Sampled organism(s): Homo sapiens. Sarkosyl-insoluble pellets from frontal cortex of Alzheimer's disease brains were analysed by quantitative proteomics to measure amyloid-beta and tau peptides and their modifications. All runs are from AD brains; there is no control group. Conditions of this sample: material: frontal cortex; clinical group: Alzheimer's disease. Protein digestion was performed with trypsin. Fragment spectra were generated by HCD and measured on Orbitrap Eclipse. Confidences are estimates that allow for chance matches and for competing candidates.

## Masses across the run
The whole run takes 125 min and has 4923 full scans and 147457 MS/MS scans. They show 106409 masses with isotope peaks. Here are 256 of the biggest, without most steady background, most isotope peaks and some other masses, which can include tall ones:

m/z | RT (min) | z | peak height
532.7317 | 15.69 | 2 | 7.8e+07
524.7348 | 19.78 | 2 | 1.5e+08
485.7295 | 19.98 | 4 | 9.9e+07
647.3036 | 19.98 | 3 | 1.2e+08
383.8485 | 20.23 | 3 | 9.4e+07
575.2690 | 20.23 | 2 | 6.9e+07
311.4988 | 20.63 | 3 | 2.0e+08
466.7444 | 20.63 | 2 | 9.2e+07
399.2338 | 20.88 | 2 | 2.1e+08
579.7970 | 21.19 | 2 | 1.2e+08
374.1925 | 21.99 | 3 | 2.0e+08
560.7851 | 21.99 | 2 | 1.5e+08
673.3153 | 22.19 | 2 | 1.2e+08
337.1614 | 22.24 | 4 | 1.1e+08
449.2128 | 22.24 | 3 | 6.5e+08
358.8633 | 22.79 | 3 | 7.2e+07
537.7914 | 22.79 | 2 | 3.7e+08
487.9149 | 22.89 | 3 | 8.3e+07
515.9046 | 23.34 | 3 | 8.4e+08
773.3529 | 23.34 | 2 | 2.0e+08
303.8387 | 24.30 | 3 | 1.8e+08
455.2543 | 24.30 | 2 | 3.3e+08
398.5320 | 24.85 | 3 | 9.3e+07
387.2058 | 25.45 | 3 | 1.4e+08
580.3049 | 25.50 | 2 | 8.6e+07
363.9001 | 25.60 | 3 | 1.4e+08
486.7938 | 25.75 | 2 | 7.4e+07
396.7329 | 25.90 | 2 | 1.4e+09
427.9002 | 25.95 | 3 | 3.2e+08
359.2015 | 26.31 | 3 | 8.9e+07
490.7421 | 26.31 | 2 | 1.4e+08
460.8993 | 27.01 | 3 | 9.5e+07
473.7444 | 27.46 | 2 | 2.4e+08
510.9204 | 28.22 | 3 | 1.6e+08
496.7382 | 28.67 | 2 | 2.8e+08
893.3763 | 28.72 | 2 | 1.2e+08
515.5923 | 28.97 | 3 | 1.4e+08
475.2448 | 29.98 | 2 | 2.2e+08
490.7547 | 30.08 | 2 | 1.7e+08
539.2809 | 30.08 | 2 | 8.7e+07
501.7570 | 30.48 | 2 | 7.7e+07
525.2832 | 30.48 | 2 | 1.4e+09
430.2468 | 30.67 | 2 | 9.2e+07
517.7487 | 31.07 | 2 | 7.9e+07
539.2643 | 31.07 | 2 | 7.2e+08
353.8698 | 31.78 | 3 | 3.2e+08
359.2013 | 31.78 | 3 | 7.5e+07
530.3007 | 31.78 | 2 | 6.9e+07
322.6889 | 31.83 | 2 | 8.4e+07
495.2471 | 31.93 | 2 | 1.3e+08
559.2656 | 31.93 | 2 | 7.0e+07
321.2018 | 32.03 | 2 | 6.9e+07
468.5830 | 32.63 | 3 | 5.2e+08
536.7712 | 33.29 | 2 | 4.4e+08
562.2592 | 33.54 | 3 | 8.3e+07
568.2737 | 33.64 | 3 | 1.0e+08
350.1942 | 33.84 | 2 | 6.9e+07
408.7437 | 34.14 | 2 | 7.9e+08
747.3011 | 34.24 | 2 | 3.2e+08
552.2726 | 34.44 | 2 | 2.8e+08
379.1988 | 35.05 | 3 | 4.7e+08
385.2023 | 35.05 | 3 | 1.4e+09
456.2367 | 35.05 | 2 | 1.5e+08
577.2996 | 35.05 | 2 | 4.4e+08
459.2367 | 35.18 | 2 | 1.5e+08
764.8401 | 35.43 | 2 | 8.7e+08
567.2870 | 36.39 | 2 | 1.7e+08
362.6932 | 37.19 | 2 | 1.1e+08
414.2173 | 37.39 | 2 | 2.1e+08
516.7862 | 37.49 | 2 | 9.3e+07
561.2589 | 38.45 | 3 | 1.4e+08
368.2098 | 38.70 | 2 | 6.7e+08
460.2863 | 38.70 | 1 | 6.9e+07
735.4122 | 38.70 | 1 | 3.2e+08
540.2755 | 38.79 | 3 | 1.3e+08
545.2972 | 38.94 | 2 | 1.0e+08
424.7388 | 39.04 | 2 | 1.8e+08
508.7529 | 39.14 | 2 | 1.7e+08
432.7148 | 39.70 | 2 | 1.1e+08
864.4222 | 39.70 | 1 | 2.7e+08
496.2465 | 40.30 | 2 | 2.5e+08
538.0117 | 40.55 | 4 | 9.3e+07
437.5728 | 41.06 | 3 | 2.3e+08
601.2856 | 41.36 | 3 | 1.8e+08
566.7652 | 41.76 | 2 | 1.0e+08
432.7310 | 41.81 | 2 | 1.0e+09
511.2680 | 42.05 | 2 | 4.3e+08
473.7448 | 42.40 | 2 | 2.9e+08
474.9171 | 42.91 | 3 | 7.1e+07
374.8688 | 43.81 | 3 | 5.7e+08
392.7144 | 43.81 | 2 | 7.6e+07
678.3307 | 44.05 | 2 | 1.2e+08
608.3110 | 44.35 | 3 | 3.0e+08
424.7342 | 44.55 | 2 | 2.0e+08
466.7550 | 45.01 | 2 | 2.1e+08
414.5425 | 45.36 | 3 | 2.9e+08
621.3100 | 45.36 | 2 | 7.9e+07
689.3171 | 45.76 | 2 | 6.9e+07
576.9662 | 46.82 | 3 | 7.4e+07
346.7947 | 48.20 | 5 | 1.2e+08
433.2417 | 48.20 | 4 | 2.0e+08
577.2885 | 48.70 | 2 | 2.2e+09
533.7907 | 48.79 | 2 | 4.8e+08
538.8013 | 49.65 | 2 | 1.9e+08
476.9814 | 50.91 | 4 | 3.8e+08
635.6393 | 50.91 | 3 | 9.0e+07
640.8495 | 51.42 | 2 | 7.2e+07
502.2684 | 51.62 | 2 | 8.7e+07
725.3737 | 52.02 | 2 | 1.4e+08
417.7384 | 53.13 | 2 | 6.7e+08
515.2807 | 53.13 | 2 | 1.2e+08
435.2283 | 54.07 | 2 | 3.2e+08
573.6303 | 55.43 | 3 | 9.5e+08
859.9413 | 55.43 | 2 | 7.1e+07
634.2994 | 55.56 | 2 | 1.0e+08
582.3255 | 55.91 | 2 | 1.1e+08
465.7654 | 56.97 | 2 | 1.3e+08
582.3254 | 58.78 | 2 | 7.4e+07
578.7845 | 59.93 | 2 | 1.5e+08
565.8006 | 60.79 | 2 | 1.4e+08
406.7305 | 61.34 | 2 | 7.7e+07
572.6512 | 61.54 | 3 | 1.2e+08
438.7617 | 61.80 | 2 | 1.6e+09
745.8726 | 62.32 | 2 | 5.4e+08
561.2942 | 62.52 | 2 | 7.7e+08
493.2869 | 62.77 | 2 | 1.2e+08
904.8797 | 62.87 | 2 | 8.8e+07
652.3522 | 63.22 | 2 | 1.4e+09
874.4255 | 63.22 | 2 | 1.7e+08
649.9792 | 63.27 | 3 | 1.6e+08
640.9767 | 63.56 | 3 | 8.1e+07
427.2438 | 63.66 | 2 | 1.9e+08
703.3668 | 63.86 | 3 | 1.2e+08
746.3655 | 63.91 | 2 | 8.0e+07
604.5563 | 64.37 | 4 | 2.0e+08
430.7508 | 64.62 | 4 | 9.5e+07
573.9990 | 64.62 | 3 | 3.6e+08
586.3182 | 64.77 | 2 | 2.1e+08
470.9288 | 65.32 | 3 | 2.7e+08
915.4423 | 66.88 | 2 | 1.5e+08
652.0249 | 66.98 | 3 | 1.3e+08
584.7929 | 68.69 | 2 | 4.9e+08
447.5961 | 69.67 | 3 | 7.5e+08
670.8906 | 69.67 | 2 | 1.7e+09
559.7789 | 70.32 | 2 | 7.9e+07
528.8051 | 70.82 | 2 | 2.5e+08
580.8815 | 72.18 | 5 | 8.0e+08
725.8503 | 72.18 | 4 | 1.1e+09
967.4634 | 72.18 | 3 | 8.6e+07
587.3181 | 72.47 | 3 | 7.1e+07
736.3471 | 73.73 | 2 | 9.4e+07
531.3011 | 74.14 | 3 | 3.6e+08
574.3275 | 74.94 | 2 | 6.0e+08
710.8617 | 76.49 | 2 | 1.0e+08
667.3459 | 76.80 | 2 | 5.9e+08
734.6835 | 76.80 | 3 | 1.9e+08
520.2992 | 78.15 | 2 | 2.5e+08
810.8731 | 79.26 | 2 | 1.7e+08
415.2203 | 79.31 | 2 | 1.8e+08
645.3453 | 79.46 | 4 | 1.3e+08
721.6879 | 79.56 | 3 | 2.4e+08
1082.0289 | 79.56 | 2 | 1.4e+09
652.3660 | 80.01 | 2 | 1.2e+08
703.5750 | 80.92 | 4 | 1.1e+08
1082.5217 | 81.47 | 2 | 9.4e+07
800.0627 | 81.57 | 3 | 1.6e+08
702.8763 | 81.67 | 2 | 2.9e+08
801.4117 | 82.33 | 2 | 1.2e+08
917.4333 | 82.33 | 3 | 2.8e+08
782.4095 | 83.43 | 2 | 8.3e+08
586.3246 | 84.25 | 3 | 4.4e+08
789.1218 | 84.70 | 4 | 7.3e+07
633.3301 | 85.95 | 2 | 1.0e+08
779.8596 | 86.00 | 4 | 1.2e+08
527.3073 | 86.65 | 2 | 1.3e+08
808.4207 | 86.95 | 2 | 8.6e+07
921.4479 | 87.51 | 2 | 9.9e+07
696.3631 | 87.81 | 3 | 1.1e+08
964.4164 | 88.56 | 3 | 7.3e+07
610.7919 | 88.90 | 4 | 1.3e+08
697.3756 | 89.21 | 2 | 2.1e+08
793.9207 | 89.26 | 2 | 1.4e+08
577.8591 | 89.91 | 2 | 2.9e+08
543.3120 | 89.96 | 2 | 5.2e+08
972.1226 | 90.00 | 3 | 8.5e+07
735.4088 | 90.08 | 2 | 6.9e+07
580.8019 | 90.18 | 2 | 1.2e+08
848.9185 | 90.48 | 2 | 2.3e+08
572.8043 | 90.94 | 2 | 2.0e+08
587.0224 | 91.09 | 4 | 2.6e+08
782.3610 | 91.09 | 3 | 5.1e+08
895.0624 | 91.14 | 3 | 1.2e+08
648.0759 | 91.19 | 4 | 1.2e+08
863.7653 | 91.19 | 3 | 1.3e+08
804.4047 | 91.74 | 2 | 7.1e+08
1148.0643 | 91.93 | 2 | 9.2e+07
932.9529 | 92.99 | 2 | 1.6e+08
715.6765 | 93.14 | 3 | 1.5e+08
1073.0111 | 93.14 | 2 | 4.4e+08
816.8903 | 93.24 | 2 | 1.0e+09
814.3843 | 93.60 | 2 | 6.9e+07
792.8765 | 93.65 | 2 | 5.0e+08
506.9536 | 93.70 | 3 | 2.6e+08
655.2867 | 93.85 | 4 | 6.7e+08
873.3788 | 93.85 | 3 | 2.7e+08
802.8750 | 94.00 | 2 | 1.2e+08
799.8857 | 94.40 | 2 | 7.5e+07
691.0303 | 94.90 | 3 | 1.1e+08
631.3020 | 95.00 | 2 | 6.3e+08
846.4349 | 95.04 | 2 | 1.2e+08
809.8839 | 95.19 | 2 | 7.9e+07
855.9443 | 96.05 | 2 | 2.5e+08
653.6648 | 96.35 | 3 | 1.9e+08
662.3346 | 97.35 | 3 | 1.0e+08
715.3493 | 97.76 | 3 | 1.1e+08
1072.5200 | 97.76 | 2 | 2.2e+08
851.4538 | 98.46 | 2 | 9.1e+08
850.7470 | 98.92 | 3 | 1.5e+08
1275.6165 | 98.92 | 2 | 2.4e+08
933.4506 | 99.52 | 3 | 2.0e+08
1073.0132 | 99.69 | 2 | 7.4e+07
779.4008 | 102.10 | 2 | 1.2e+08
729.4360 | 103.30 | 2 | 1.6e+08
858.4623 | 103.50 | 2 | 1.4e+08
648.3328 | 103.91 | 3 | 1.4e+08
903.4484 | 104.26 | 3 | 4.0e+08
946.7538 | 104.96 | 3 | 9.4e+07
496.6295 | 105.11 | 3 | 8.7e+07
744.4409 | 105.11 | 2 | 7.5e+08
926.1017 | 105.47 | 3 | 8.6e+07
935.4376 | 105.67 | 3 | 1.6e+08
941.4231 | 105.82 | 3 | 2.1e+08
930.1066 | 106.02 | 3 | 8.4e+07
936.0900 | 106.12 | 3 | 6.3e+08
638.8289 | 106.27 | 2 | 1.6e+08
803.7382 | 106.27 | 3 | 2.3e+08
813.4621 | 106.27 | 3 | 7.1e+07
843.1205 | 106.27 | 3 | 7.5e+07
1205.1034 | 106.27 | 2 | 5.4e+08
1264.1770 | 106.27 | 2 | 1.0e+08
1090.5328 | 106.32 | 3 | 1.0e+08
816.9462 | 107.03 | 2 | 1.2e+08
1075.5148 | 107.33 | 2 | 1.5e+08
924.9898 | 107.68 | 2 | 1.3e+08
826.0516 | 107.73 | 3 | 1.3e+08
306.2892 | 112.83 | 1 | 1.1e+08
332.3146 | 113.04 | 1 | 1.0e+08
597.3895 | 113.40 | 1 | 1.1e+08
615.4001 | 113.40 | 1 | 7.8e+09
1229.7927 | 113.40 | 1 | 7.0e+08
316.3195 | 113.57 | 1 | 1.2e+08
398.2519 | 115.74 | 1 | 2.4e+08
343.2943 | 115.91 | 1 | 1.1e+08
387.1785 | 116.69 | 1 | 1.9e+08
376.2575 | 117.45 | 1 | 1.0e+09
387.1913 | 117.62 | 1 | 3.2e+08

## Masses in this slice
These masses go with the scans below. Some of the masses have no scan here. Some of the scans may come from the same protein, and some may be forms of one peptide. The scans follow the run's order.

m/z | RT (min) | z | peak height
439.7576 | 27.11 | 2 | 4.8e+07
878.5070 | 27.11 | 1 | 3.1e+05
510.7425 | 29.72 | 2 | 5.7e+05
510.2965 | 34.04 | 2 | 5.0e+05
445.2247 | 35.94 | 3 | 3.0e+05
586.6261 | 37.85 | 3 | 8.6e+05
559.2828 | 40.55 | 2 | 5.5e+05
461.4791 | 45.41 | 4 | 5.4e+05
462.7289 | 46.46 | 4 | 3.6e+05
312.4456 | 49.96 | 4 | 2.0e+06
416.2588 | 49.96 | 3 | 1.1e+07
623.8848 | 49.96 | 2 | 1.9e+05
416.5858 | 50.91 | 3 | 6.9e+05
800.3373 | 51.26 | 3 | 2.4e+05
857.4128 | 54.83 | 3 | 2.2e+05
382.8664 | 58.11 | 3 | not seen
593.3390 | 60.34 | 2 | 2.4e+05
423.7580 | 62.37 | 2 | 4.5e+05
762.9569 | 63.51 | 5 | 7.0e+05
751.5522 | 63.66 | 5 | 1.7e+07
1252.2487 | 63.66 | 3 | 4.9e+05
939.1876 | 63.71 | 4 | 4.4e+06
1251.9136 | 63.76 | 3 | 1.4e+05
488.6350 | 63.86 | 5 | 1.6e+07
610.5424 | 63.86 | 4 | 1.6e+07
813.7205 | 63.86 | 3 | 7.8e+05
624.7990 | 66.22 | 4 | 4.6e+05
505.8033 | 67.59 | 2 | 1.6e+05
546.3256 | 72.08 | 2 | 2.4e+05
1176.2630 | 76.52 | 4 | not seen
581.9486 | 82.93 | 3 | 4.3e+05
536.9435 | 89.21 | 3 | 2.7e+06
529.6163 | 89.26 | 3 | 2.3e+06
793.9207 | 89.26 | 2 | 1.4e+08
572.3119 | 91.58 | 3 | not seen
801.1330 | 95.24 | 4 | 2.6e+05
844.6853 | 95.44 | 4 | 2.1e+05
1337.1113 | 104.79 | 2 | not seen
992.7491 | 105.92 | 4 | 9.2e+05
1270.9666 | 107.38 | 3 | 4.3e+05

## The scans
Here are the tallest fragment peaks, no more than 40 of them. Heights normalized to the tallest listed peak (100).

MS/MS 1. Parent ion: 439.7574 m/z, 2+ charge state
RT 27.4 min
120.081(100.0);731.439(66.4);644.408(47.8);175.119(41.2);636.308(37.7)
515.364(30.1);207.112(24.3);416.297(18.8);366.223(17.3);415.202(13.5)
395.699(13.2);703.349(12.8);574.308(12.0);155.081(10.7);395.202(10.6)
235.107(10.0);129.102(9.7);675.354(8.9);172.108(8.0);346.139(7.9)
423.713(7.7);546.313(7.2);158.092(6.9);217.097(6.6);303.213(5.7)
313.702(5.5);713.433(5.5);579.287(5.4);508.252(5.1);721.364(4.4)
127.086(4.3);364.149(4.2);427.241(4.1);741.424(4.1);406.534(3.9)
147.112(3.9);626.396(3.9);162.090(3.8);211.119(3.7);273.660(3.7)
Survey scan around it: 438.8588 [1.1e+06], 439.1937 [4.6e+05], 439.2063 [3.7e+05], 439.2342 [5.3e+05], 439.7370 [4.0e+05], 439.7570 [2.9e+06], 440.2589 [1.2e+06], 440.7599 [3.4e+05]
Peaks accounted for:
mz,ion
175.119,y1
303.213,y2
416.297,y3
515.364,y4
644.408,y5
731.439,y6
366.223,y6 2+
235.107,b2
364.149,b3
158.092,y1-NH3
626.396,y5-H2O
313.702,y5-H2O 2+
713.433,y6-H2O
217.097,b2-H2O
346.139,b3-H2O
207.112,a2
120.081,immonium F
Peptide call: FSEVLKR
Match probability: 99%
From: Creatine kinase B-type (CKB, P12277)

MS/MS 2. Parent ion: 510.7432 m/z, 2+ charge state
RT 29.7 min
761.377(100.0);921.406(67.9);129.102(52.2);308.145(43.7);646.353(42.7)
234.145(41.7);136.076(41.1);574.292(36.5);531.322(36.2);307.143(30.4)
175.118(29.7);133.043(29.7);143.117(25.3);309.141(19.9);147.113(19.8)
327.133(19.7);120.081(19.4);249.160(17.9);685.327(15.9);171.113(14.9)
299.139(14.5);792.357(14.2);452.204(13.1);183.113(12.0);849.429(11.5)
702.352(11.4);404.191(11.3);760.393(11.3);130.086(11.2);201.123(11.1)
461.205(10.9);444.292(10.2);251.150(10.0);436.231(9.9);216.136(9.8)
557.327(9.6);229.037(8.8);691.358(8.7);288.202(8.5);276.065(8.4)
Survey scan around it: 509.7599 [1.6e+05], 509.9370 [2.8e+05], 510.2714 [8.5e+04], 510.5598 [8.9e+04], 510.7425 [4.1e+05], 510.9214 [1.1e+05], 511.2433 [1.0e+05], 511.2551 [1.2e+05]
Peaks accounted for:
mz,ion
175.118,y1
288.202,y2
444.292,y4
531.322,y5
646.353,y6
761.377,y7
921.406,y8
461.205,y8 2+
452.204,y8-H2O 2+
133.043,immonium C(cam)
Peptide call: VC[+57.0215]DDSGVIR
Match probability: 99%
From: E3 SUMO-protein ligase ZNF451 (ZNF451, Q9Y4E5)

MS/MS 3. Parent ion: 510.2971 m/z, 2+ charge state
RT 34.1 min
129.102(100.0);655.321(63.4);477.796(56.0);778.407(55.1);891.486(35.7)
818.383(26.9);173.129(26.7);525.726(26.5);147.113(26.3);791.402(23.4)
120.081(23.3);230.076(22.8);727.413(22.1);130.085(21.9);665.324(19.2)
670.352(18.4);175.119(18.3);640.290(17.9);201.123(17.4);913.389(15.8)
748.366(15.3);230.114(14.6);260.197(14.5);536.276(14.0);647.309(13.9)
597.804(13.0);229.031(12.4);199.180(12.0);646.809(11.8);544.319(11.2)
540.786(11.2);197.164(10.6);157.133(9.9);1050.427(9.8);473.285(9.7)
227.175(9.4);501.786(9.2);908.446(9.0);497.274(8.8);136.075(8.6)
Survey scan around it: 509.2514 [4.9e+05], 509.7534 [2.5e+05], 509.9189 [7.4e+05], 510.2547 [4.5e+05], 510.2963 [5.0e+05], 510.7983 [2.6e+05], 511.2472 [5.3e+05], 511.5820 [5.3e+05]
Peaks accounted for:
mz,ion
147.113,y1
536.276,y5
665.324,y6
778.407,y7
891.486,y8
129.102,y1-H2O
130.085,y1-NH3
201.123,y2-NH3
647.309,y6-H2O
501.786,p-NH3 2+
120.081,immonium F
Peptide call: KLLEGNFAK
Match probability: 99%
From: mRNA-capping enzyme (RNGTT, O60942)

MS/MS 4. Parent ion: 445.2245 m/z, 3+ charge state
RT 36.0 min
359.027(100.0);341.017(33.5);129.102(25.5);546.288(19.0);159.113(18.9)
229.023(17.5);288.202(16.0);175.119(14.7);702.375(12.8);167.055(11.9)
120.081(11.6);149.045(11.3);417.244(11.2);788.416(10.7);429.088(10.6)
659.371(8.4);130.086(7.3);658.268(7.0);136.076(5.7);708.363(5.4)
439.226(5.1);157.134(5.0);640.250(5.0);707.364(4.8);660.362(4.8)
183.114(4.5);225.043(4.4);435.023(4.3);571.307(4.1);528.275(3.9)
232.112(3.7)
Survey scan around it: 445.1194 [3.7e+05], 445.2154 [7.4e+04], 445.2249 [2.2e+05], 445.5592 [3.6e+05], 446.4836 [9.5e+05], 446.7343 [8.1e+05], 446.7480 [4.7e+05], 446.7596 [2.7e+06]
Peaks accounted for:
mz,ion
175.119,y1
288.202,y2
417.244,y3
546.288,y4
659.371,y5
788.416,y6
528.275,y4-H2O
658.268,b6-NH3
Peptide call: QDSSKELEELR
Match probability: 98%
From: Spliceosome associated factor 3, U4/U6 recycling protein (SART3, Q15020)

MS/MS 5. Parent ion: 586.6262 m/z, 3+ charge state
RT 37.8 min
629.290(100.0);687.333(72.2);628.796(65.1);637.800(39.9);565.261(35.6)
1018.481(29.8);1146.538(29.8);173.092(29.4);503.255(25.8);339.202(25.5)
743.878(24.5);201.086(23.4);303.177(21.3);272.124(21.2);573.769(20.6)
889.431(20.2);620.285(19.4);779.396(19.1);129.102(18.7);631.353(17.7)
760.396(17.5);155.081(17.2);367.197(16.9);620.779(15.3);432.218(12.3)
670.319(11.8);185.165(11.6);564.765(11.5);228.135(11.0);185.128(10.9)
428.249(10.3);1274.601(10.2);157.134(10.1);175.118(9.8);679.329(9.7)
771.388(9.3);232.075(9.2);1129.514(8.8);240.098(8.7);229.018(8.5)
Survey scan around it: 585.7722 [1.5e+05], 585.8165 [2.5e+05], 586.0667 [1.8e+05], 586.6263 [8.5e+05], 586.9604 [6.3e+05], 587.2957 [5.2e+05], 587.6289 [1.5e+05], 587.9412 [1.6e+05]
Peaks accounted for:
mz,ion
175.118,y1
303.177,y2
432.218,y3
503.255,y4
631.353,y5
760.396,y6
889.431,y7
1018.481,y8
1146.538,y9
573.769,y9 2+
1274.601,y10
637.800,y10 2+
687.333,y11 2+
743.878,y12 2+
779.396,y13 2+
201.086,b2
272.124,b3
1129.514,y9-NH3
564.765,y9-H2O 2+
565.261,y9-NH3 2+
628.796,y10-H2O 2+
629.290,y10-NH3 2+
367.197,b4-H2O
173.092,a2
157.134,AL-CO internal
185.128,AL internal
228.135,VQ internal
Peptide call: EAALVQQEEEKAEQR
Match probability: 99%
From: Spliceosome associated factor 3, U4/U6 recycling protein (SART3, Q15020)

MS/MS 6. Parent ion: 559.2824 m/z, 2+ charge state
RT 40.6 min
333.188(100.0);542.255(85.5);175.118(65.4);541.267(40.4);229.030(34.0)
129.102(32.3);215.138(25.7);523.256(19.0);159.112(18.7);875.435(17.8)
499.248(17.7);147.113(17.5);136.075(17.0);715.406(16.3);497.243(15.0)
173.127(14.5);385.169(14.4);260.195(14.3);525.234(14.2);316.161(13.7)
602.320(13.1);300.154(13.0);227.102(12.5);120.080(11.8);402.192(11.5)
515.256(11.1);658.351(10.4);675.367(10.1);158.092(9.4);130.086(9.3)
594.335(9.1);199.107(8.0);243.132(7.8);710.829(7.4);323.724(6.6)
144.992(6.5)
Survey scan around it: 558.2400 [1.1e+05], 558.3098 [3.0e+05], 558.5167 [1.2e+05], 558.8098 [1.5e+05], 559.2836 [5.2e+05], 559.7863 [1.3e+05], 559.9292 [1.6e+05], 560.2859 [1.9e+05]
Peaks accounted for: no ion series assigned
Peptide call: no confident match

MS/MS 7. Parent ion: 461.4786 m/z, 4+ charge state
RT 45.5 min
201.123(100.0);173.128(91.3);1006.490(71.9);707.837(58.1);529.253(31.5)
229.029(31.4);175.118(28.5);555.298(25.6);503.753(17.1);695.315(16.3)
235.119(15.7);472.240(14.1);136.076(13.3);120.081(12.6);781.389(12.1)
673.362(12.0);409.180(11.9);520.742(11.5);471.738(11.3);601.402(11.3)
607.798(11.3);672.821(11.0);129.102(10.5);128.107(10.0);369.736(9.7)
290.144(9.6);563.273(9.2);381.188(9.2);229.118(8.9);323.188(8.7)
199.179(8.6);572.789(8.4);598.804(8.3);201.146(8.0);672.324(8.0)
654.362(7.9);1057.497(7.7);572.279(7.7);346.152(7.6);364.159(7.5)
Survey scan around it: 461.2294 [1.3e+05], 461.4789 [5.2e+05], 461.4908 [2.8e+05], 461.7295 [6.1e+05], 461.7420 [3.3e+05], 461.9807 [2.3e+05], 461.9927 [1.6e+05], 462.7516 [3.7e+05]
Peaks accounted for:
mz,ion
175.118,y1
290.144,y2
781.389,y6
1006.490,y8
503.753,y8 2+
572.279,y9 2+
607.798,y10 2+
672.324,y11 2+
707.837,y12 2+
201.123,b2
563.273,y9-H2O 2+
173.128,a2
229.118,LD internal
235.119,HP internal
409.180,AEAH internal
120.081,immonium F
672.821,y11 2+ iso1
Peptide call: SLDIAEAHPQFSKEDR
Match probability: 99%
From: Isoform 4 of Serine/threonine-protein kinase BRSK2 (BRSK2, Q8IWQ3-4)

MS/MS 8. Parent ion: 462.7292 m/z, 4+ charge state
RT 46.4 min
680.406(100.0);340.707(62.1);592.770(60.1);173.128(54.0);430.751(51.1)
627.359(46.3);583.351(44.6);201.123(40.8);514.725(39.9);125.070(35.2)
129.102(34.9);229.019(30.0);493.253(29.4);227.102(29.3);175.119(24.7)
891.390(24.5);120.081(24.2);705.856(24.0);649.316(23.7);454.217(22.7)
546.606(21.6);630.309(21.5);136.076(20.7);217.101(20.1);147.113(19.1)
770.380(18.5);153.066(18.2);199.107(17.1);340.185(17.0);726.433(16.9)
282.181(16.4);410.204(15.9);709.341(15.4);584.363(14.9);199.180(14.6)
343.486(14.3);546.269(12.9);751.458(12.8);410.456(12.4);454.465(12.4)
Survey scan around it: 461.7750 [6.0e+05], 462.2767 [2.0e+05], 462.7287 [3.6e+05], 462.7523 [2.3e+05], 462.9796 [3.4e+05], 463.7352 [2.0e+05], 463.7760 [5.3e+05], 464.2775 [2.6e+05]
Peaks accounted for:
mz,ion
175.119,y1
493.253,y4
630.309,y5
891.390,y7
514.725,y8 2+
343.486,y8 3+
592.770,y10 2+
649.316,y11 2+
705.856,y12 2+
770.380,y13 2+
546.269,y14 3+
340.185,PEL internal
120.081,immonium F
546.606,y14 3+ iso1
Peptide call: NPPELIGVHC[+57.0215]THGFNR
Match probability: 99%
From: mRNA-capping enzyme (RNGTT, O60942)

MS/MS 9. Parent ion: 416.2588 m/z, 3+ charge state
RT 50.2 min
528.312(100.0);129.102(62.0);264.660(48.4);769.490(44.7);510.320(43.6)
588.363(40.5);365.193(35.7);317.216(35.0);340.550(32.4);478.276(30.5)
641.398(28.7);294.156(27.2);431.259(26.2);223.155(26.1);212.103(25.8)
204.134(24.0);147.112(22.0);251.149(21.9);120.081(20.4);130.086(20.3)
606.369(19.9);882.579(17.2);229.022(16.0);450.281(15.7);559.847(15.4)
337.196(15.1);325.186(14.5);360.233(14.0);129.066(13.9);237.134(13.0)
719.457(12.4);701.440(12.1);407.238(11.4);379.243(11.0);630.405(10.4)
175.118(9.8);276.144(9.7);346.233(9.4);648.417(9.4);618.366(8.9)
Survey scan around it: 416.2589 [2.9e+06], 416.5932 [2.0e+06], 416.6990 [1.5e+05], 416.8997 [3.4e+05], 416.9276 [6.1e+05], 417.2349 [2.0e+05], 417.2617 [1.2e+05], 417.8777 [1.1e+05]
Peaks accounted for:
mz,ion
147.112,y1
204.134,y2
317.216,y3
431.259,y4
528.312,y5
264.660,y5 2+
641.398,y6
769.490,y7
882.579,y8
510.320,y9 2+
340.550,y9 3+
559.847,y10 2+
588.363,y11 2+
129.066,b2
365.193,b4
478.276,b5
606.369,b6
719.457,b7
360.233,b7 2+
129.102,y1-H2O
130.086,y1-NH3
701.440,b7-H2O
337.196,a4
450.281,a5
212.103,PN internal
223.155,HI-CO internal
237.134,VH internal
251.149,HI internal
294.156,GVH internal
325.186,LPN internal
379.243,HIK internal
407.238,GVHI internal
Peptide call: AGVHIKLPNLGK
Match probability: 99%
From: Creatine kinase B-type (CKB, P12277)

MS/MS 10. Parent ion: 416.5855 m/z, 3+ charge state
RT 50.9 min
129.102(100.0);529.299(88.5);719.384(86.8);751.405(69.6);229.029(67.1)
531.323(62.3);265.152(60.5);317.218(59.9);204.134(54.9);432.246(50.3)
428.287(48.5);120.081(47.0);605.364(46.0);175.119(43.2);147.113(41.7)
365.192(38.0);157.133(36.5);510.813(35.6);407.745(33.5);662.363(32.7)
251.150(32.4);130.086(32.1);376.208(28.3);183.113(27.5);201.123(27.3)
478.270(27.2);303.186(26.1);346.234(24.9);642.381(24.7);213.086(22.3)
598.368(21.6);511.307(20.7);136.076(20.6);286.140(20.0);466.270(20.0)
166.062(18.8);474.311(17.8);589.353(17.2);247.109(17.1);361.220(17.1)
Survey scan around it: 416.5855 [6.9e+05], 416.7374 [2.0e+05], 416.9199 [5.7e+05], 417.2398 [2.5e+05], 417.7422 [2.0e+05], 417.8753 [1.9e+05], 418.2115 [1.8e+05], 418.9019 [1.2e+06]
Against scan 9, this peptide measures about 0.98 Da heavier. The peaks in common include that scan's b4, y1, y2 and y3. Shifted by that mass, divided by the ion's charge: scan 9's y4 to 432.246, y5 to 529.299, y5 2+ to 265.152, y6 to 642.381, y9 2+ to 510.813.
Peaks accounted for:
mz,ion
147.113,y1
204.134,y2
317.218,y3
432.246,y4
529.299,y5
265.152,y5 2+
642.381,y6
510.813,y9 2+
365.192,b4
466.270,b9 2+
129.102,y1-H2O
130.086,y1-NH3
286.140,N[+0.9840]LG internal
Peptide call: AGVHIKLPN[+0.9840]LGK
Match probability: 99%
From: Creatine kinase B-type (CKB, P12277)

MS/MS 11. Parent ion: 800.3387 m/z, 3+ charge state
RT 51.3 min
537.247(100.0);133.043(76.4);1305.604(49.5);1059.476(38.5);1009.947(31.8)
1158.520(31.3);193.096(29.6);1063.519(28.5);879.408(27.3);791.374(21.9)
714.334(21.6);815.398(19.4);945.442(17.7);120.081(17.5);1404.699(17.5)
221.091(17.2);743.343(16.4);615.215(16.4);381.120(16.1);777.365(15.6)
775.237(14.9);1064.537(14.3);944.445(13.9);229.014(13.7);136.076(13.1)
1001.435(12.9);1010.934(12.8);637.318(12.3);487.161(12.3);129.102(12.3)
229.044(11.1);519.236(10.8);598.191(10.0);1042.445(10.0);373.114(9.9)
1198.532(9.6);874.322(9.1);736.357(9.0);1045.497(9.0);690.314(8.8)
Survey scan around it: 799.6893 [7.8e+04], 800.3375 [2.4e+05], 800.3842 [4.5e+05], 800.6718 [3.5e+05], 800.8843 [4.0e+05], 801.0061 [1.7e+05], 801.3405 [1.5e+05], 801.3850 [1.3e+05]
Peaks accounted for:
mz,ion
815.398,y7
944.445,y8
1059.476,y9
1158.520,y10
1305.604,y11
1404.699,y12
1009.947,y17 2+
221.091,b2
381.120,b3
129.102,y1-H2O
1042.445,y9-NH3
1001.435,y17-NH3 2+
193.096,a2
373.114,C[+57.0215]PD internal
487.161,PDC[+57.0215]N internal
615.215,PDC[+57.0215]NQ internal
120.081,immonium F
133.043,immonium C(cam)
136.076,immonium Y
Peptide call: GYC[+57.0215]PDC[+57.0215]NQVFVDETSTQNHK
Match probability: 90%
From: E3 SUMO-protein ligase ZNF451 (ZNF451, Q9Y4E5)

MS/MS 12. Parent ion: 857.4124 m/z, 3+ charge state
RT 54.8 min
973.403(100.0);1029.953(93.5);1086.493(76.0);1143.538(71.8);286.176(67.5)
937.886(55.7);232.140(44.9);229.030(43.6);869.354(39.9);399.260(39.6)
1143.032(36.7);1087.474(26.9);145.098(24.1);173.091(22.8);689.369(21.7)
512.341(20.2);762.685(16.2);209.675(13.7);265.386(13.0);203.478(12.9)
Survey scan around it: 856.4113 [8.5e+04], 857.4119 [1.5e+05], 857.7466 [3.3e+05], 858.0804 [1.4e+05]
Peaks accounted for:
mz,ion
232.140,y2
869.354,y16 2+
937.886,y17 2+
973.403,y18 2+
1029.953,y19 2+
1086.493,y20 2+
1143.032,y21 2+
173.091,b2
286.176,b3
399.260,b4
512.341,b5
689.369,b13 2+
145.098,a2
1143.538,y21 2+ iso1
Peptide call: TAILLLAHGSRDEVNETC[+57.0215]GEGDGR
Match probability: 90%
From: Arf-GAP with GTPase, ANK repeat and PH domain-containing protein 1 (AGAP1, Q9UPQ3)

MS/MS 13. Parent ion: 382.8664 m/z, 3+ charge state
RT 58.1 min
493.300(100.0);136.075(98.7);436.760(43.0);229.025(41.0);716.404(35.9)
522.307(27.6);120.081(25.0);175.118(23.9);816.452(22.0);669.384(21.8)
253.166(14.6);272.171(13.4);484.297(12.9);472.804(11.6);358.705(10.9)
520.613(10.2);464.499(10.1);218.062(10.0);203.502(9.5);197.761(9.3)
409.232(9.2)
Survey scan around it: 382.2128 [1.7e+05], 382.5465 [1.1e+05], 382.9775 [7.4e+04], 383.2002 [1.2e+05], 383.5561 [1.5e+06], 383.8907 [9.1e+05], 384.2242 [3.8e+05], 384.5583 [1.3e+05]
Peaks accounted for:
mz,ion
175.118,y1
272.171,y2
409.232,y3
522.307,y4
669.384,y5
816.452,y6
120.081,immonium F
Peptide call: IGC[+57.0215]FFLHPR
Match probability: 99%
From: E3 SUMO-protein ligase ZNF451 (ZNF451, Q9Y4E5)

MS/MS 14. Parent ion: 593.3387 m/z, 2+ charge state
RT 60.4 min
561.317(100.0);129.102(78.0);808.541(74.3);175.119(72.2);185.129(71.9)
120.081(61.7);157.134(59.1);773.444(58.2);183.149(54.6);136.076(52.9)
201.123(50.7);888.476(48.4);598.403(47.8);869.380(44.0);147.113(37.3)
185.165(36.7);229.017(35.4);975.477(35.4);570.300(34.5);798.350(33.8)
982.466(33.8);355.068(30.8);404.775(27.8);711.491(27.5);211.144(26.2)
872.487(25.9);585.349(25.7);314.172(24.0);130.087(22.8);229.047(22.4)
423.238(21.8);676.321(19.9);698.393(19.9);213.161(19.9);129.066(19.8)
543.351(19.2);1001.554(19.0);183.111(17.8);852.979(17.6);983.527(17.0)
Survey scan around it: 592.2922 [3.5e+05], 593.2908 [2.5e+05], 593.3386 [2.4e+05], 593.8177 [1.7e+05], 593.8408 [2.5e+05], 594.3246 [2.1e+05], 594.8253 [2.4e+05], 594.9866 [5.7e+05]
Peaks accounted for:
mz,ion
147.113,y1
543.351,y5
773.444,y7
1001.554,y9
185.129,b2
314.172,b3
129.102,y1-H2O
130.087,y1-NH3
157.134,a2
Peptide call: ALEVTESPLVK
Match probability: 99%
From: Sterol regulatory element-binding protein 2 (SREBF2, Q12772)

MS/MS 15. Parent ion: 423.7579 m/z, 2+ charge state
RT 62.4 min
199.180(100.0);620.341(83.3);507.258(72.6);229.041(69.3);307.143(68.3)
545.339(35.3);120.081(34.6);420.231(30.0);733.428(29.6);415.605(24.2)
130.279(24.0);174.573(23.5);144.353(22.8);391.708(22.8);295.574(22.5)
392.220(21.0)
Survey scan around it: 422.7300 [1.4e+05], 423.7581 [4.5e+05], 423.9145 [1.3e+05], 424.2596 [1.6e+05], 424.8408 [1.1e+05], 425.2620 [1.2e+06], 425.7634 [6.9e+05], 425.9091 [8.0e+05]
Peaks accounted for:
mz,ion
307.143,y2
420.231,y3
507.258,y4
620.341,y5
733.428,y6
199.180,a2
Peptide call: LLISLC[+57.0215]K
Match probability: 98%
From: E3 SUMO-protein ligase ZNF451 (ZNF451, Q9Y4E5) (or a close relative)

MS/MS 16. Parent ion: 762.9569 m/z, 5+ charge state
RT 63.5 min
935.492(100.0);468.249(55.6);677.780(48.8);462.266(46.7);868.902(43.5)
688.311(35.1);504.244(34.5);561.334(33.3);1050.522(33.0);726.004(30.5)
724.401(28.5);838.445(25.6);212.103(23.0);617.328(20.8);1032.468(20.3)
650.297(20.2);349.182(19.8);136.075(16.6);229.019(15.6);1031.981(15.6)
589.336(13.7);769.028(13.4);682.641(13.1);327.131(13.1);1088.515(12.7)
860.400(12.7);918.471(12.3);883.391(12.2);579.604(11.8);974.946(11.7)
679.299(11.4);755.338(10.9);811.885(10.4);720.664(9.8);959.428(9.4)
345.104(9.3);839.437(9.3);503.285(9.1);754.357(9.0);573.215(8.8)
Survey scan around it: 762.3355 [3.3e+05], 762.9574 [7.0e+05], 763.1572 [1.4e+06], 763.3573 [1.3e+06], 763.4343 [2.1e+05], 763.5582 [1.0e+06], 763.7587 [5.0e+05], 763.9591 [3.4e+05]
Peaks accounted for: no ion series assigned
Peptide call: unassigned

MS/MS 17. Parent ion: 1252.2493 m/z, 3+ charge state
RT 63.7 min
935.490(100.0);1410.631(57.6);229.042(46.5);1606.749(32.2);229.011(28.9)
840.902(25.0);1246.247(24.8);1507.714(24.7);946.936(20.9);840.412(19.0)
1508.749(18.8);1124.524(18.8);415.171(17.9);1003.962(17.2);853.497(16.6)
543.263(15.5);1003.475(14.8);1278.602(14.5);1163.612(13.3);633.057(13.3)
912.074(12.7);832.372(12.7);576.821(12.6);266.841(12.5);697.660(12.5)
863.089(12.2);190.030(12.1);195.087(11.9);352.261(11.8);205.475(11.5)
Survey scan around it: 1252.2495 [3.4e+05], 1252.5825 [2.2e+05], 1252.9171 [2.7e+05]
Peaks accounted for:
mz,ion
935.490,y8
1163.612,y10
1507.714,y14
1606.749,y29 2+
195.087,b2
415.171,b4
543.263,b5
840.902,b15 2+
946.936,b17 2+
1003.962,b18 2+
1124.524,b20 2+
1410.631,b26 2+
832.372,b15-NH3 2+
1246.247,p-H2O 3+
Peptide call: HGGYKPSDEHKTDLN[+0.9840]PDNLQGGDDLDPNYVLSSR
Match probability: 30%
Competing matches: HGGYKPSDEHKTDLNPDN[+0.9840]LQGGDDLDPNYVLSSR - 20%
The site of the modification is ambiguous.
From: Creatine kinase B-type (CKB, P12277), if the peptide is right

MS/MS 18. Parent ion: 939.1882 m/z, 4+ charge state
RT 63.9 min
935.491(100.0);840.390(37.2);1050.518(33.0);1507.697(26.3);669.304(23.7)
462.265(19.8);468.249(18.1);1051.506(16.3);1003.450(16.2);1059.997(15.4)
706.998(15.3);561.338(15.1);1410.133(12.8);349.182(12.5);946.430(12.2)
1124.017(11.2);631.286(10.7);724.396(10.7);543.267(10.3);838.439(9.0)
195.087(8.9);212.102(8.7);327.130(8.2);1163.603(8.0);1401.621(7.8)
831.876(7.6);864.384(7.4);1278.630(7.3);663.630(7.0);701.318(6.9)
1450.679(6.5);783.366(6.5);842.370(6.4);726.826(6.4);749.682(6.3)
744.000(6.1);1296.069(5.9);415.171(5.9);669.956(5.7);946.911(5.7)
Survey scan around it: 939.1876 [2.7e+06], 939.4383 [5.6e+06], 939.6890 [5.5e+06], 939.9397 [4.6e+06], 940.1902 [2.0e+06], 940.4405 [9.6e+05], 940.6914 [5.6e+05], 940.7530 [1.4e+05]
Peaks accounted for:
mz,ion
349.182,y3
462.265,y4
561.338,y5
724.396,y6
838.439,y7
935.491,y8
468.249,y8 2+
1050.518,y9
1163.603,y10
1278.630,y11
1450.679,y13
1507.697,y14
195.087,b2
415.171,b4
543.267,b5
842.370,b8
726.826,b13 2+
783.366,b14 2+
840.390,b15 2+
946.430,b17 2+
631.286,b17 3+
1003.450,b18 2+
1059.997,b19 2+
706.998,b19 3+
1124.017,b20 2+
749.682,b20 3+
1296.069,b24 2+
864.384,b24 3+
1410.133,b26 2+
831.876,b15-NH3 2+
1401.621,b26-NH3 2+
212.102,NP internal
327.130,NPD internal
Peptide call: HGGYKPSDEHKTDLNPDNLQGGDDLDPNYVLSSR
Match probability: 99%
From: Creatine kinase B-type (CKB, P12277)

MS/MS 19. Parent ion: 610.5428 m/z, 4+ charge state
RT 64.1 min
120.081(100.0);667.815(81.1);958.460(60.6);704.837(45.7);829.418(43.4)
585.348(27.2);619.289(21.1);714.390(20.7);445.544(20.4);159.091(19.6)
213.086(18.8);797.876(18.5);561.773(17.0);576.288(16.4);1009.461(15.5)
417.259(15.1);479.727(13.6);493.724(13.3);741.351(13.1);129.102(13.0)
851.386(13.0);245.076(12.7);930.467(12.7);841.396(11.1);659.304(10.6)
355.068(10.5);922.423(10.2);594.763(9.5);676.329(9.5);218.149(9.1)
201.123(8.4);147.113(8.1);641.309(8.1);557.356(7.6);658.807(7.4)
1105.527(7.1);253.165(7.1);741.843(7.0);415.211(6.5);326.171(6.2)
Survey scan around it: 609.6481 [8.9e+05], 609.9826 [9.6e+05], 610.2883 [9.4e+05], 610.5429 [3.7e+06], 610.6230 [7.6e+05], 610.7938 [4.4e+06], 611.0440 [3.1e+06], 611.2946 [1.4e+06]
Peaks accounted for:
mz,ion
147.113,y1
218.149,y2
851.386,y7
922.423,y8
1009.461,y9
561.773,y10 2+
619.289,y11 2+
667.815,y12 2+
445.544,y12 3+
741.351,y13 2+
417.259,b3
585.348,b5
714.390,b6
829.418,b7
415.211,b7 2+
958.460,b8
479.727,b8 2+
1105.527,b9
659.304,b11 2+
129.102,y1-H2O
201.123,y2-NH3
658.807,y12-H2O 2+
253.165,b2-NH3
557.356,a5
930.467,a8
213.086,PD internal
245.076,ED internal
326.171,PDL internal
120.081,immonium F
Peptide call: LRFPAEDEFPDLSAHNNHMAK
Match probability: 99%
From: Creatine kinase B-type (CKB, P12277)

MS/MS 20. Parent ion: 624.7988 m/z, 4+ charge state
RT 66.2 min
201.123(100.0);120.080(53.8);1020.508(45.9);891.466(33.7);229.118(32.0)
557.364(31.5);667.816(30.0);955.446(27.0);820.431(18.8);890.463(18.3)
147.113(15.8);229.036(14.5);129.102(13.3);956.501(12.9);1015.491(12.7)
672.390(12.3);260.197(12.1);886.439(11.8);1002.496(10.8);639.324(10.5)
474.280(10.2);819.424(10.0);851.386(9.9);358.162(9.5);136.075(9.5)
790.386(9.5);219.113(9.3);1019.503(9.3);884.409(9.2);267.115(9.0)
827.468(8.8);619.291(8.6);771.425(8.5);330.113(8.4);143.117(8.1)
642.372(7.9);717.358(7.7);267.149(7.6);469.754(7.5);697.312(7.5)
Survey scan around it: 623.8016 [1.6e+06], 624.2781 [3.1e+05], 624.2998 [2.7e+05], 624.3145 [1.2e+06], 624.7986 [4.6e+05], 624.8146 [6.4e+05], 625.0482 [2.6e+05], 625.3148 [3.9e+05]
Peaks accounted for:
mz,ion
147.113,y1
851.386,y7
619.291,y11 2+
667.816,y12 2+
474.280,b3
642.372,b5
771.425,b6
886.439,b7
1015.491,b8
129.102,y1-H2O
201.123,y2-NH3
697.312,y6-NH3
143.117,a1
229.118,DL internal
120.080,immonium F
Peptide call: [+57.0215]-LRFPAEDEFPDLSAHNNHMAK
Match probability: 30%
From: Creatine kinase B-type (CKB, P12277), if the peptide is right

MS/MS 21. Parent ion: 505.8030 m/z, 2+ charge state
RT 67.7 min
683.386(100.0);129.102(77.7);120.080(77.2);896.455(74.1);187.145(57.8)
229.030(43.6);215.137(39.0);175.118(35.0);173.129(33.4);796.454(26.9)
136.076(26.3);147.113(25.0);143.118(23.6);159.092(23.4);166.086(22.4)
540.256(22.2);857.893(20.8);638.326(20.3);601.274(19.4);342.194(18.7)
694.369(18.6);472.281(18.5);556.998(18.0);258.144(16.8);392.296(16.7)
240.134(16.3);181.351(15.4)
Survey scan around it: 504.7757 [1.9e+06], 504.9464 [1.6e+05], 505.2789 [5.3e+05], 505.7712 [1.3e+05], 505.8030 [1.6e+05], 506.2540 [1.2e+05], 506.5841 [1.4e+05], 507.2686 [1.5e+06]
Peaks accounted for:
mz,ion
175.118,y1
472.281,y4
683.386,y6
342.194,y6 2+
796.454,y7
215.137,b2
187.145,a2
Peptide call: TILPNPLSR
Match probability: 98%
From: Receptor-type tyrosine-protein phosphatase R (PTPRR, Q15256)

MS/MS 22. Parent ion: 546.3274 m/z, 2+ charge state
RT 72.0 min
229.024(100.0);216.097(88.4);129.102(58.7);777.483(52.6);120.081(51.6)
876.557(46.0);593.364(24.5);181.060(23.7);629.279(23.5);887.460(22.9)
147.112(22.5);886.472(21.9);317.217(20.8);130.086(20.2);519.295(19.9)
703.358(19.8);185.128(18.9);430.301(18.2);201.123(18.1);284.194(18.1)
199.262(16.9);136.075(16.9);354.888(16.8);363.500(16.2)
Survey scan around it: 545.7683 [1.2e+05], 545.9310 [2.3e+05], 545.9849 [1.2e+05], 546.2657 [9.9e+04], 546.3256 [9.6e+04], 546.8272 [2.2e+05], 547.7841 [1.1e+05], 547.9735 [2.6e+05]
Peaks accounted for:
mz,ion
147.112,y1
317.217,y3
430.301,y4
593.364,y5
777.483,y7
876.557,y8
216.097,b2
129.102,y1-H2O
130.086,y1-NH3
185.128,AI internal
284.194,VAI internal
136.075,immonium Y
Peptide call: SQVAIYLGIK
Match probability: 99%
From: Isoform 2 of MAP/microtubule affinity-regulating kinase 4 (MARK4, Q96L34-2)

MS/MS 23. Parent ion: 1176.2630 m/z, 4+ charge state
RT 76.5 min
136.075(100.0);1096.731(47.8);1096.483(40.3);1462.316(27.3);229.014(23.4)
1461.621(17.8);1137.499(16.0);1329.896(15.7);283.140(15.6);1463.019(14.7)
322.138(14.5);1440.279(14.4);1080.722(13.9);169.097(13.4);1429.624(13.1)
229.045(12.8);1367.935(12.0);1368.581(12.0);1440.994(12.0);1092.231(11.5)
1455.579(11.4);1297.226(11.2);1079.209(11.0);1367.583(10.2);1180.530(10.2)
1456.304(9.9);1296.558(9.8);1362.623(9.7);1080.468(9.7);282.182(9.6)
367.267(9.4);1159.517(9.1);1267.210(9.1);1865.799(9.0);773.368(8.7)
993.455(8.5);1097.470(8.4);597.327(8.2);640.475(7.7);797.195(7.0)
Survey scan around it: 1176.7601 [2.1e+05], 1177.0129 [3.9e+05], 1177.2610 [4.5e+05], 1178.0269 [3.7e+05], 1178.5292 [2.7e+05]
Peaks accounted for: no ion series assigned
Peptide call: not identified

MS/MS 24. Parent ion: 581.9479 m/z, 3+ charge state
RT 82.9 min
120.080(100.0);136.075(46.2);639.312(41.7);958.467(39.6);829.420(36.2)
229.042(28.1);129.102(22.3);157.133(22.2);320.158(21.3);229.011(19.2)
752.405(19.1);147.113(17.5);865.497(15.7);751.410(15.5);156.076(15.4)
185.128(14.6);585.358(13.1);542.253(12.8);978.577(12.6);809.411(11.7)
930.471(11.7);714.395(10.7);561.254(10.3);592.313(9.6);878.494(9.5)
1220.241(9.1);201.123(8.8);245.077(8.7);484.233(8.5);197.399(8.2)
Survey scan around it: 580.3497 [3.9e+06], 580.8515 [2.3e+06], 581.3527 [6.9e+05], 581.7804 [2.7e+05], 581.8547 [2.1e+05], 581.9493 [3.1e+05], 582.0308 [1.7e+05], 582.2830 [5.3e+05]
Compared with scan 19, this peptide measures about 695.32 Da lighter. Shared peaks include that scan's b5, b6, b7 and b8. Shifted by that mass, divided by the ion's charge: that scan's y12 2+ to 320.158 (y6 2+ here).
Peaks accounted for:
mz,ion
156.076,y1
542.253,y5
639.312,y6
320.158,y6 2+
585.358,b5
714.395,b6
829.420,b7
958.467,b8
930.471,a8
201.123,LS internal
245.077,ED internal
120.080,immonium F
Peptide call: LRFPAEDEFPDLSAH
Match probability: 99%
From: Creatine kinase B-type (CKB, P12277)

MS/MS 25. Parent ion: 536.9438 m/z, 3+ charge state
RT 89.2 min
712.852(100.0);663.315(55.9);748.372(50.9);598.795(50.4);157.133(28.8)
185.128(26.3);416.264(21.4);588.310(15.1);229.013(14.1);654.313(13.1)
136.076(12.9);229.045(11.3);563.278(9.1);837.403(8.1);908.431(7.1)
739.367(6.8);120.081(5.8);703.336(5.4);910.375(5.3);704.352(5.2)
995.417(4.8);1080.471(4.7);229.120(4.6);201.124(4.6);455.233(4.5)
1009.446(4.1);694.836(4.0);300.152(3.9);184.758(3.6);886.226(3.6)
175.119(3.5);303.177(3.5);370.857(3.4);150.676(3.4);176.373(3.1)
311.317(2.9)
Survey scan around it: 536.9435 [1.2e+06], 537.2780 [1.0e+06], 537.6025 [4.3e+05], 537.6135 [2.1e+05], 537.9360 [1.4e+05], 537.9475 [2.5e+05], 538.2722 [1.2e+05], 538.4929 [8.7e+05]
Peaks accounted for:
mz,ion
175.119,y1
303.177,y3
416.264,y4
588.310,y6
563.278,y11 2+
598.795,y12 2+
663.315,y13 2+
712.852,y14 2+
748.372,y15 2+
185.128,b2
654.313,y13-H2O 2+
739.367,y15-H2O 2+
157.133,a2
201.124,LS internal
229.120,VE internal
300.152,AVE internal
Peptide call: LAVEALSSLDGDLAGR and a sodium ion in place of a proton (+21.982 Da), position not fixed by the fragments
Match probability: 90%
From: Creatine kinase B-type (CKB, P12277)

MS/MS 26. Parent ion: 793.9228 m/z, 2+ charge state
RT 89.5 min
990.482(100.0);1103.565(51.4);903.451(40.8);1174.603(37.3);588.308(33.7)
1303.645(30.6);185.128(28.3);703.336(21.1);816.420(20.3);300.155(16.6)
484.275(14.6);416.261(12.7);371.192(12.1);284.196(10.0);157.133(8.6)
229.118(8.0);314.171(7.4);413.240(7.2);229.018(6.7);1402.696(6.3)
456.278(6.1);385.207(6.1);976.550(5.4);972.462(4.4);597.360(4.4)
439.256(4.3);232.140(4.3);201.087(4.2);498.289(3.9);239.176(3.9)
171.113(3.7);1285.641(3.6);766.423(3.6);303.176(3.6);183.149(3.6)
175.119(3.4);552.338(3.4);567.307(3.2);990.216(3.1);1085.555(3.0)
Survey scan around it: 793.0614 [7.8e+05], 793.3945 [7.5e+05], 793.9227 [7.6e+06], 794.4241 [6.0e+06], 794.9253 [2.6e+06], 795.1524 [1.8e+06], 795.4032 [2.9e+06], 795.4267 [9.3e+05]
Relative to scan 25, the neutral mass is about 21.98 Da lighter. The peaks in common include that scan's b2, y1, y3, y4 and y6.
Peaks accounted for:
mz,ion
175.119,y1
232.140,y2
303.176,y3
416.261,y4
588.308,y6
703.336,y7
816.420,y8
903.451,y9
990.482,y10
1103.565,y11
1174.603,y12
1303.645,y13
185.128,b2
284.196,b3
413.240,b4
484.275,b5
597.360,b6
1085.555,y11-H2O
1285.641,y13-H2O
157.133,a2
456.278,a5
171.113,AV internal
201.087,EA internal
229.118,VE internal
300.155,AVE internal
314.171,EAL internal
371.192,AVEA internal
Peptide call: LAVEALSSLDGDLAGR
Match probability: 99%
From: Creatine kinase B-type (CKB, P12277)

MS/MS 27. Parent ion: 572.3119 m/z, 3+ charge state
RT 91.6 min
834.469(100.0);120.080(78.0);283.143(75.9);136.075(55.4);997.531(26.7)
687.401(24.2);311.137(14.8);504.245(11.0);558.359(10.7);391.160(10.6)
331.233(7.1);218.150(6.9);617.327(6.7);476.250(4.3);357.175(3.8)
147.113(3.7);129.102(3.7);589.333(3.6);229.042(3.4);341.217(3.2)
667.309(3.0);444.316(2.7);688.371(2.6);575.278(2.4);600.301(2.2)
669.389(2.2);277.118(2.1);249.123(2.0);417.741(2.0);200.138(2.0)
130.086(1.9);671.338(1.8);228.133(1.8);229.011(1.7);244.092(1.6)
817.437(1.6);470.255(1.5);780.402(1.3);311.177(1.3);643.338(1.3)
Peaks accounted for: no ion series assigned
Peptide call: none found
A peptide near this m/z would explain some peaks: FYFENLLAK [z=2] - y1 147.113, y2 218.150, b2 311.137, y3 331.233, y4 444.316, y5 558.359, y6 687.401, y7 834.469, y8 997.531

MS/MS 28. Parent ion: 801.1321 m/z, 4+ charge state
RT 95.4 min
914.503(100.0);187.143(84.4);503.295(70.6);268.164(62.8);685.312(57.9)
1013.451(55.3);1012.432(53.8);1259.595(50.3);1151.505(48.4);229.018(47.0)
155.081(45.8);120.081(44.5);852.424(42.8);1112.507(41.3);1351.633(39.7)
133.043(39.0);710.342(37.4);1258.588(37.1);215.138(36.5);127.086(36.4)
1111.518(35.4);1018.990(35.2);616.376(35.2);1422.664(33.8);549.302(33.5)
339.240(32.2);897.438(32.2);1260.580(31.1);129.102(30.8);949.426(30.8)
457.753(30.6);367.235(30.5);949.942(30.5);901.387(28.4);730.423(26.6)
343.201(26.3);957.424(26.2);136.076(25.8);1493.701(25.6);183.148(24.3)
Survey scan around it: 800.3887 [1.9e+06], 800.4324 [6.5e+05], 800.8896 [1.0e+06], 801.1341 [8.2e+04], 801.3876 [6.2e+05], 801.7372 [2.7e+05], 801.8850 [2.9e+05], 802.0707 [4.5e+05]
Peaks accounted for:
mz,ion
503.295,y5
616.376,y6
730.423,y7
914.503,y9
457.753,y9 2+
1493.701,y25 2+
901.387,b7
957.424,b15 2+
120.081,immonium F
133.043,immonium C(cam)
136.076,immonium Y
Peptide call: SKDYEFMW[+31.9898]NPHLGYILTC[+57.0215]PSNLGTGLR
Match probability: 35%
From: Creatine kinase B-type (CKB, P12277), if the peptide is right

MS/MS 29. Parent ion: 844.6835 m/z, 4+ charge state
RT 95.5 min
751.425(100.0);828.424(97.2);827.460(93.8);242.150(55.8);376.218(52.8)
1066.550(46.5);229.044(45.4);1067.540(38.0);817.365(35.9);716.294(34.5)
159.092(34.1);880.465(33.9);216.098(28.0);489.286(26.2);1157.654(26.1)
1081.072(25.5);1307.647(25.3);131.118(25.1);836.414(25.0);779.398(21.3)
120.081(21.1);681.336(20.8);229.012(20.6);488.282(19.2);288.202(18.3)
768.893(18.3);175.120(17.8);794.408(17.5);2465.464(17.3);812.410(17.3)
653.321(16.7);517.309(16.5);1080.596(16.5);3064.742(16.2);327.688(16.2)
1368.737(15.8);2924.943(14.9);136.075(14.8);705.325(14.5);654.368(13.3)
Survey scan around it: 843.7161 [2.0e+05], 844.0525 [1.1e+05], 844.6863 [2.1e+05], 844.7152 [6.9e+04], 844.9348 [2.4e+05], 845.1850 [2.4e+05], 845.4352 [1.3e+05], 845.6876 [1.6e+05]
Peaks accounted for:
mz,ion
175.120,y1
517.309,y4
654.368,y5
327.688,y5 2+
751.425,y6
376.218,y6 2+
880.465,y7
1066.550,y8
242.150,b2
159.092,immonium W
Peptide call: LQSQM[+15.9949]SGQQLVEQSHVVLSTLWEPHITQR
Match probability: 90%
From: Bifunctional coenzyme A synthase (COASY, Q13057)

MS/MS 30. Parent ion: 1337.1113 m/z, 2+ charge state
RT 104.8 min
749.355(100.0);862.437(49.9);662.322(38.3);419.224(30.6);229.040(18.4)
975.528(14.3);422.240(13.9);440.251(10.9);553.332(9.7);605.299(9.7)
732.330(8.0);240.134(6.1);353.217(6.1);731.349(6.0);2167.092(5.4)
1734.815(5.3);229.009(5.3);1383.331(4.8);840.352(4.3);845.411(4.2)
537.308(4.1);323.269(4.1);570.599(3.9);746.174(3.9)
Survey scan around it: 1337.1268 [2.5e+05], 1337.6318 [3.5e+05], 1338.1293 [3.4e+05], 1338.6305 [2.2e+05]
Peaks accounted for: no ion series assigned
Peptide call: unidentified

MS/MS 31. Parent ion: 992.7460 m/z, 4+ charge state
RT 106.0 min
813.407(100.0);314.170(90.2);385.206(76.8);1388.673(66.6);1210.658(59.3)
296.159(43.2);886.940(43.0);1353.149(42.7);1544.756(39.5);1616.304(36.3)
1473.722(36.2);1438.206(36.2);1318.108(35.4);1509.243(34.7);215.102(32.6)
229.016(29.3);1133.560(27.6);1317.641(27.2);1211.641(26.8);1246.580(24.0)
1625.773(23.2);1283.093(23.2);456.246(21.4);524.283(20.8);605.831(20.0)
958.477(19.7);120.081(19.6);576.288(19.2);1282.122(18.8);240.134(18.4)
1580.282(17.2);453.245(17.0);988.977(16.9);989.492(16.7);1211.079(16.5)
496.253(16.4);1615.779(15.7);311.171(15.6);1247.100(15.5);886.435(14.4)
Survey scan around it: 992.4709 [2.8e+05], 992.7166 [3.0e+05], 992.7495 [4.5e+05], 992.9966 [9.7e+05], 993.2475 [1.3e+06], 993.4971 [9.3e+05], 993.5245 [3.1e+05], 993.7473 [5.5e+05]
Peaks accounted for: no ion series assigned
Peptide call: not identified

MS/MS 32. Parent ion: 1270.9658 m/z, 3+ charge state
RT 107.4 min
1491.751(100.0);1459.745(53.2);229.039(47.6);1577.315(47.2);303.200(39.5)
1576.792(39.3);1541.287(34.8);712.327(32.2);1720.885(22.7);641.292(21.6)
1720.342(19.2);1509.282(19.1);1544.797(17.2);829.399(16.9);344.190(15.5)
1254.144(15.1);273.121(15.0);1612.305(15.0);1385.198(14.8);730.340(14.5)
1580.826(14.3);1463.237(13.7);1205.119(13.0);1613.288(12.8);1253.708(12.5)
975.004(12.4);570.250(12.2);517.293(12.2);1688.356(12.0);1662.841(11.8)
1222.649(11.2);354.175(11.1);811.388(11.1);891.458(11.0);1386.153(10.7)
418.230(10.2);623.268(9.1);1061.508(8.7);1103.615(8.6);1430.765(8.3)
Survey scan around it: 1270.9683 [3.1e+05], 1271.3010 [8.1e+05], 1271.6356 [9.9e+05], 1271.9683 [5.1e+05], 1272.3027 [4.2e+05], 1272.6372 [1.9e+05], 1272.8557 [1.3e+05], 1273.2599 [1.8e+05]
Peaks accounted for:
mz,ion
303.200,y3
418.230,y4
517.293,y5
891.458,y8
1103.615,y10
1254.144,y23 2+
1385.198,y25 2+
1463.237,y27 2+
1491.751,y28 2+
1541.287,y29 2+
1576.792,y30 2+
1612.305,y31 2+
1662.841,y32 2+
1720.342,y33 2+
273.121,b4
730.340,b9
829.399,b10
1459.745,y28-CH4SO 2+
1509.282,y29-CH4SO 2+
1544.797,y30-CH4SO 2+
354.175,b5-H2O
570.250,b7-H2O
641.292,b8-H2O
712.327,b9-H2O
811.388,b10-H2O
1688.356,b34-H2O 2+
Peptide call: GTGGVDTAAVGGVFDVSNADRLGFSEVELVQM[+15.9949]VVDGVK
Match probability: 90%
From: Creatine kinase B-type (CKB, P12277)

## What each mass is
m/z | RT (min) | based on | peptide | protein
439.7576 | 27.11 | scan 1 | FSEVLKR | CKB
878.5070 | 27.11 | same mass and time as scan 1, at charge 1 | FSEVLKR | CKB
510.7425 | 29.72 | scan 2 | VC[+57.0215]DDSGVIR | ZNF451
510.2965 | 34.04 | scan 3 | KLLEGNFAK | RNGTT
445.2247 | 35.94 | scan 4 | QDSSKELEELR | SART3
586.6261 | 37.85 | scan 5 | EAALVQQEEEKAEQR | SART3
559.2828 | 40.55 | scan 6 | not assigned | -
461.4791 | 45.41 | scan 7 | SLDIAEAHPQFSKEDR | BRSK2
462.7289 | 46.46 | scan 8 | NPPELIGVHC[+57.0215]THGFNR | RNGTT
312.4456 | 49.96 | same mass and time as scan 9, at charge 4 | AGVHIKLPNLGK | CKB
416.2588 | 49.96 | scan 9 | AGVHIKLPNLGK | CKB
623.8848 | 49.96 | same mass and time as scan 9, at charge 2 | AGVHIKLPNLGK | CKB
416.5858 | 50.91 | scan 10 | AGVHIKLPN[+0.9840]LGK | CKB
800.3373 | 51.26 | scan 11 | GYC[+57.0215]PDC[+57.0215]NQVFVDETSTQNHK | ZNF451
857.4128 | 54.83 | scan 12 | TAILLLAHGSRDEVNETC[+57.0215]GEGDGR | AGAP1
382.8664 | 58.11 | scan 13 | IGC[+57.0215]FFLHPR | ZNF451
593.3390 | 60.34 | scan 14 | ALEVTESPLVK | SREBF2
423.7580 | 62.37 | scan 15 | LLISLC[+57.0215]K | ZNF451 (or a close relative)
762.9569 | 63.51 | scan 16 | not assigned | -
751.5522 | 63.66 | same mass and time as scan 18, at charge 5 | HGGYKPSDEHKTDLNPDNLQGGDDLDPNYVLSSR | CKB
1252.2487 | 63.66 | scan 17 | HGGYKPSDEHKTDLN[+0.9840]PDNLQGGDDLDPNYVLSSR (only a guess) | CKB, if the peptide is right
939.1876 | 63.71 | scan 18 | HGGYKPSDEHKTDLNPDNLQGGDDLDPNYVLSSR | CKB
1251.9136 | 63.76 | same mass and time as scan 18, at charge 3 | HGGYKPSDEHKTDLNPDNLQGGDDLDPNYVLSSR | CKB
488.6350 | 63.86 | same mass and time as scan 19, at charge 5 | LRFPAEDEFPDLSAHNNHMAK | CKB
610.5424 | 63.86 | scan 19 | LRFPAEDEFPDLSAHNNHMAK | CKB
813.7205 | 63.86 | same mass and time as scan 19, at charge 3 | LRFPAEDEFPDLSAHNNHMAK | CKB
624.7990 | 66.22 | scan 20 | [+57.0215]-LRFPAEDEFPDLSAHNNHMAK (only a guess) | CKB, if the peptide is right
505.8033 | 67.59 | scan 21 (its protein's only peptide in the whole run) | TILPNPLSR | PTPRR (rests on one peptide)
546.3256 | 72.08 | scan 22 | SQVAIYLGIK | MARK4
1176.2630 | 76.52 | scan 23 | not assigned | -
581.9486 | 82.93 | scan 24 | LRFPAEDEFPDLSAH | CKB
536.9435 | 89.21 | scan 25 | LAVEALSSLDGDLAGR + a sodium ion in place of a proton (+21.982 Da) (site open) | CKB
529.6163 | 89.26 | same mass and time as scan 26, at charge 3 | LAVEALSSLDGDLAGR | CKB
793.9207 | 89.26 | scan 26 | LAVEALSSLDGDLAGR | CKB
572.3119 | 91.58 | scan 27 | not assigned | -
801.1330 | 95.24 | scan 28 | SKDYEFMW[+31.9898]NPHLGYILTC[+57.0215]PSNLGTGLR (only a guess) | CKB, if the peptide is right
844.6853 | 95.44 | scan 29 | LQSQM[+15.9949]SGQQLVEQSHVVLSTLWEPHITQR | COASY
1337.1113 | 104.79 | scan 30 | not assigned | -
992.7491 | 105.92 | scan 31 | not assigned | -
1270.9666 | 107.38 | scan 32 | GTGGVDTAAVGGVFDVSNADRLGFSEVELVQM[+15.9949]VVDGVK | CKB

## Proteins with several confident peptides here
- Scans 1, 9, 10, 18, 19, 24, 25, 26 and 32: 7 peptides of Creatine kinase B-type (CKB, P12277). These scans cover residues 12-32, 97-130, 157-172, 293-304, 308-314 and 321-358 of its 381 residues. Scans 17, 20 and 28 may belong here too.
- Scans 2, 11, 13 and 15: 4 peptides of E3 SUMO-protein ligase ZNF451 (ZNF451, Q9Y4E5). These scans cover residues 303-309, 362-381, 506-514 and 938-946 of its 1061 residues. 1 of the peptides could also come from a close relative.
- Scans 3 and 8: 2 peptides of mRNA-capping enzyme (RNGTT, O60942). These scans cover residues 117-132 and 423-431 of its 597 residues.
- Scans 4 and 5: 2 peptides of Spliceosome associated factor 3, U4/U6 recycling protein (SART3, Q15020). These scans cover residues 436-446 and 587-601 of its 963 residues.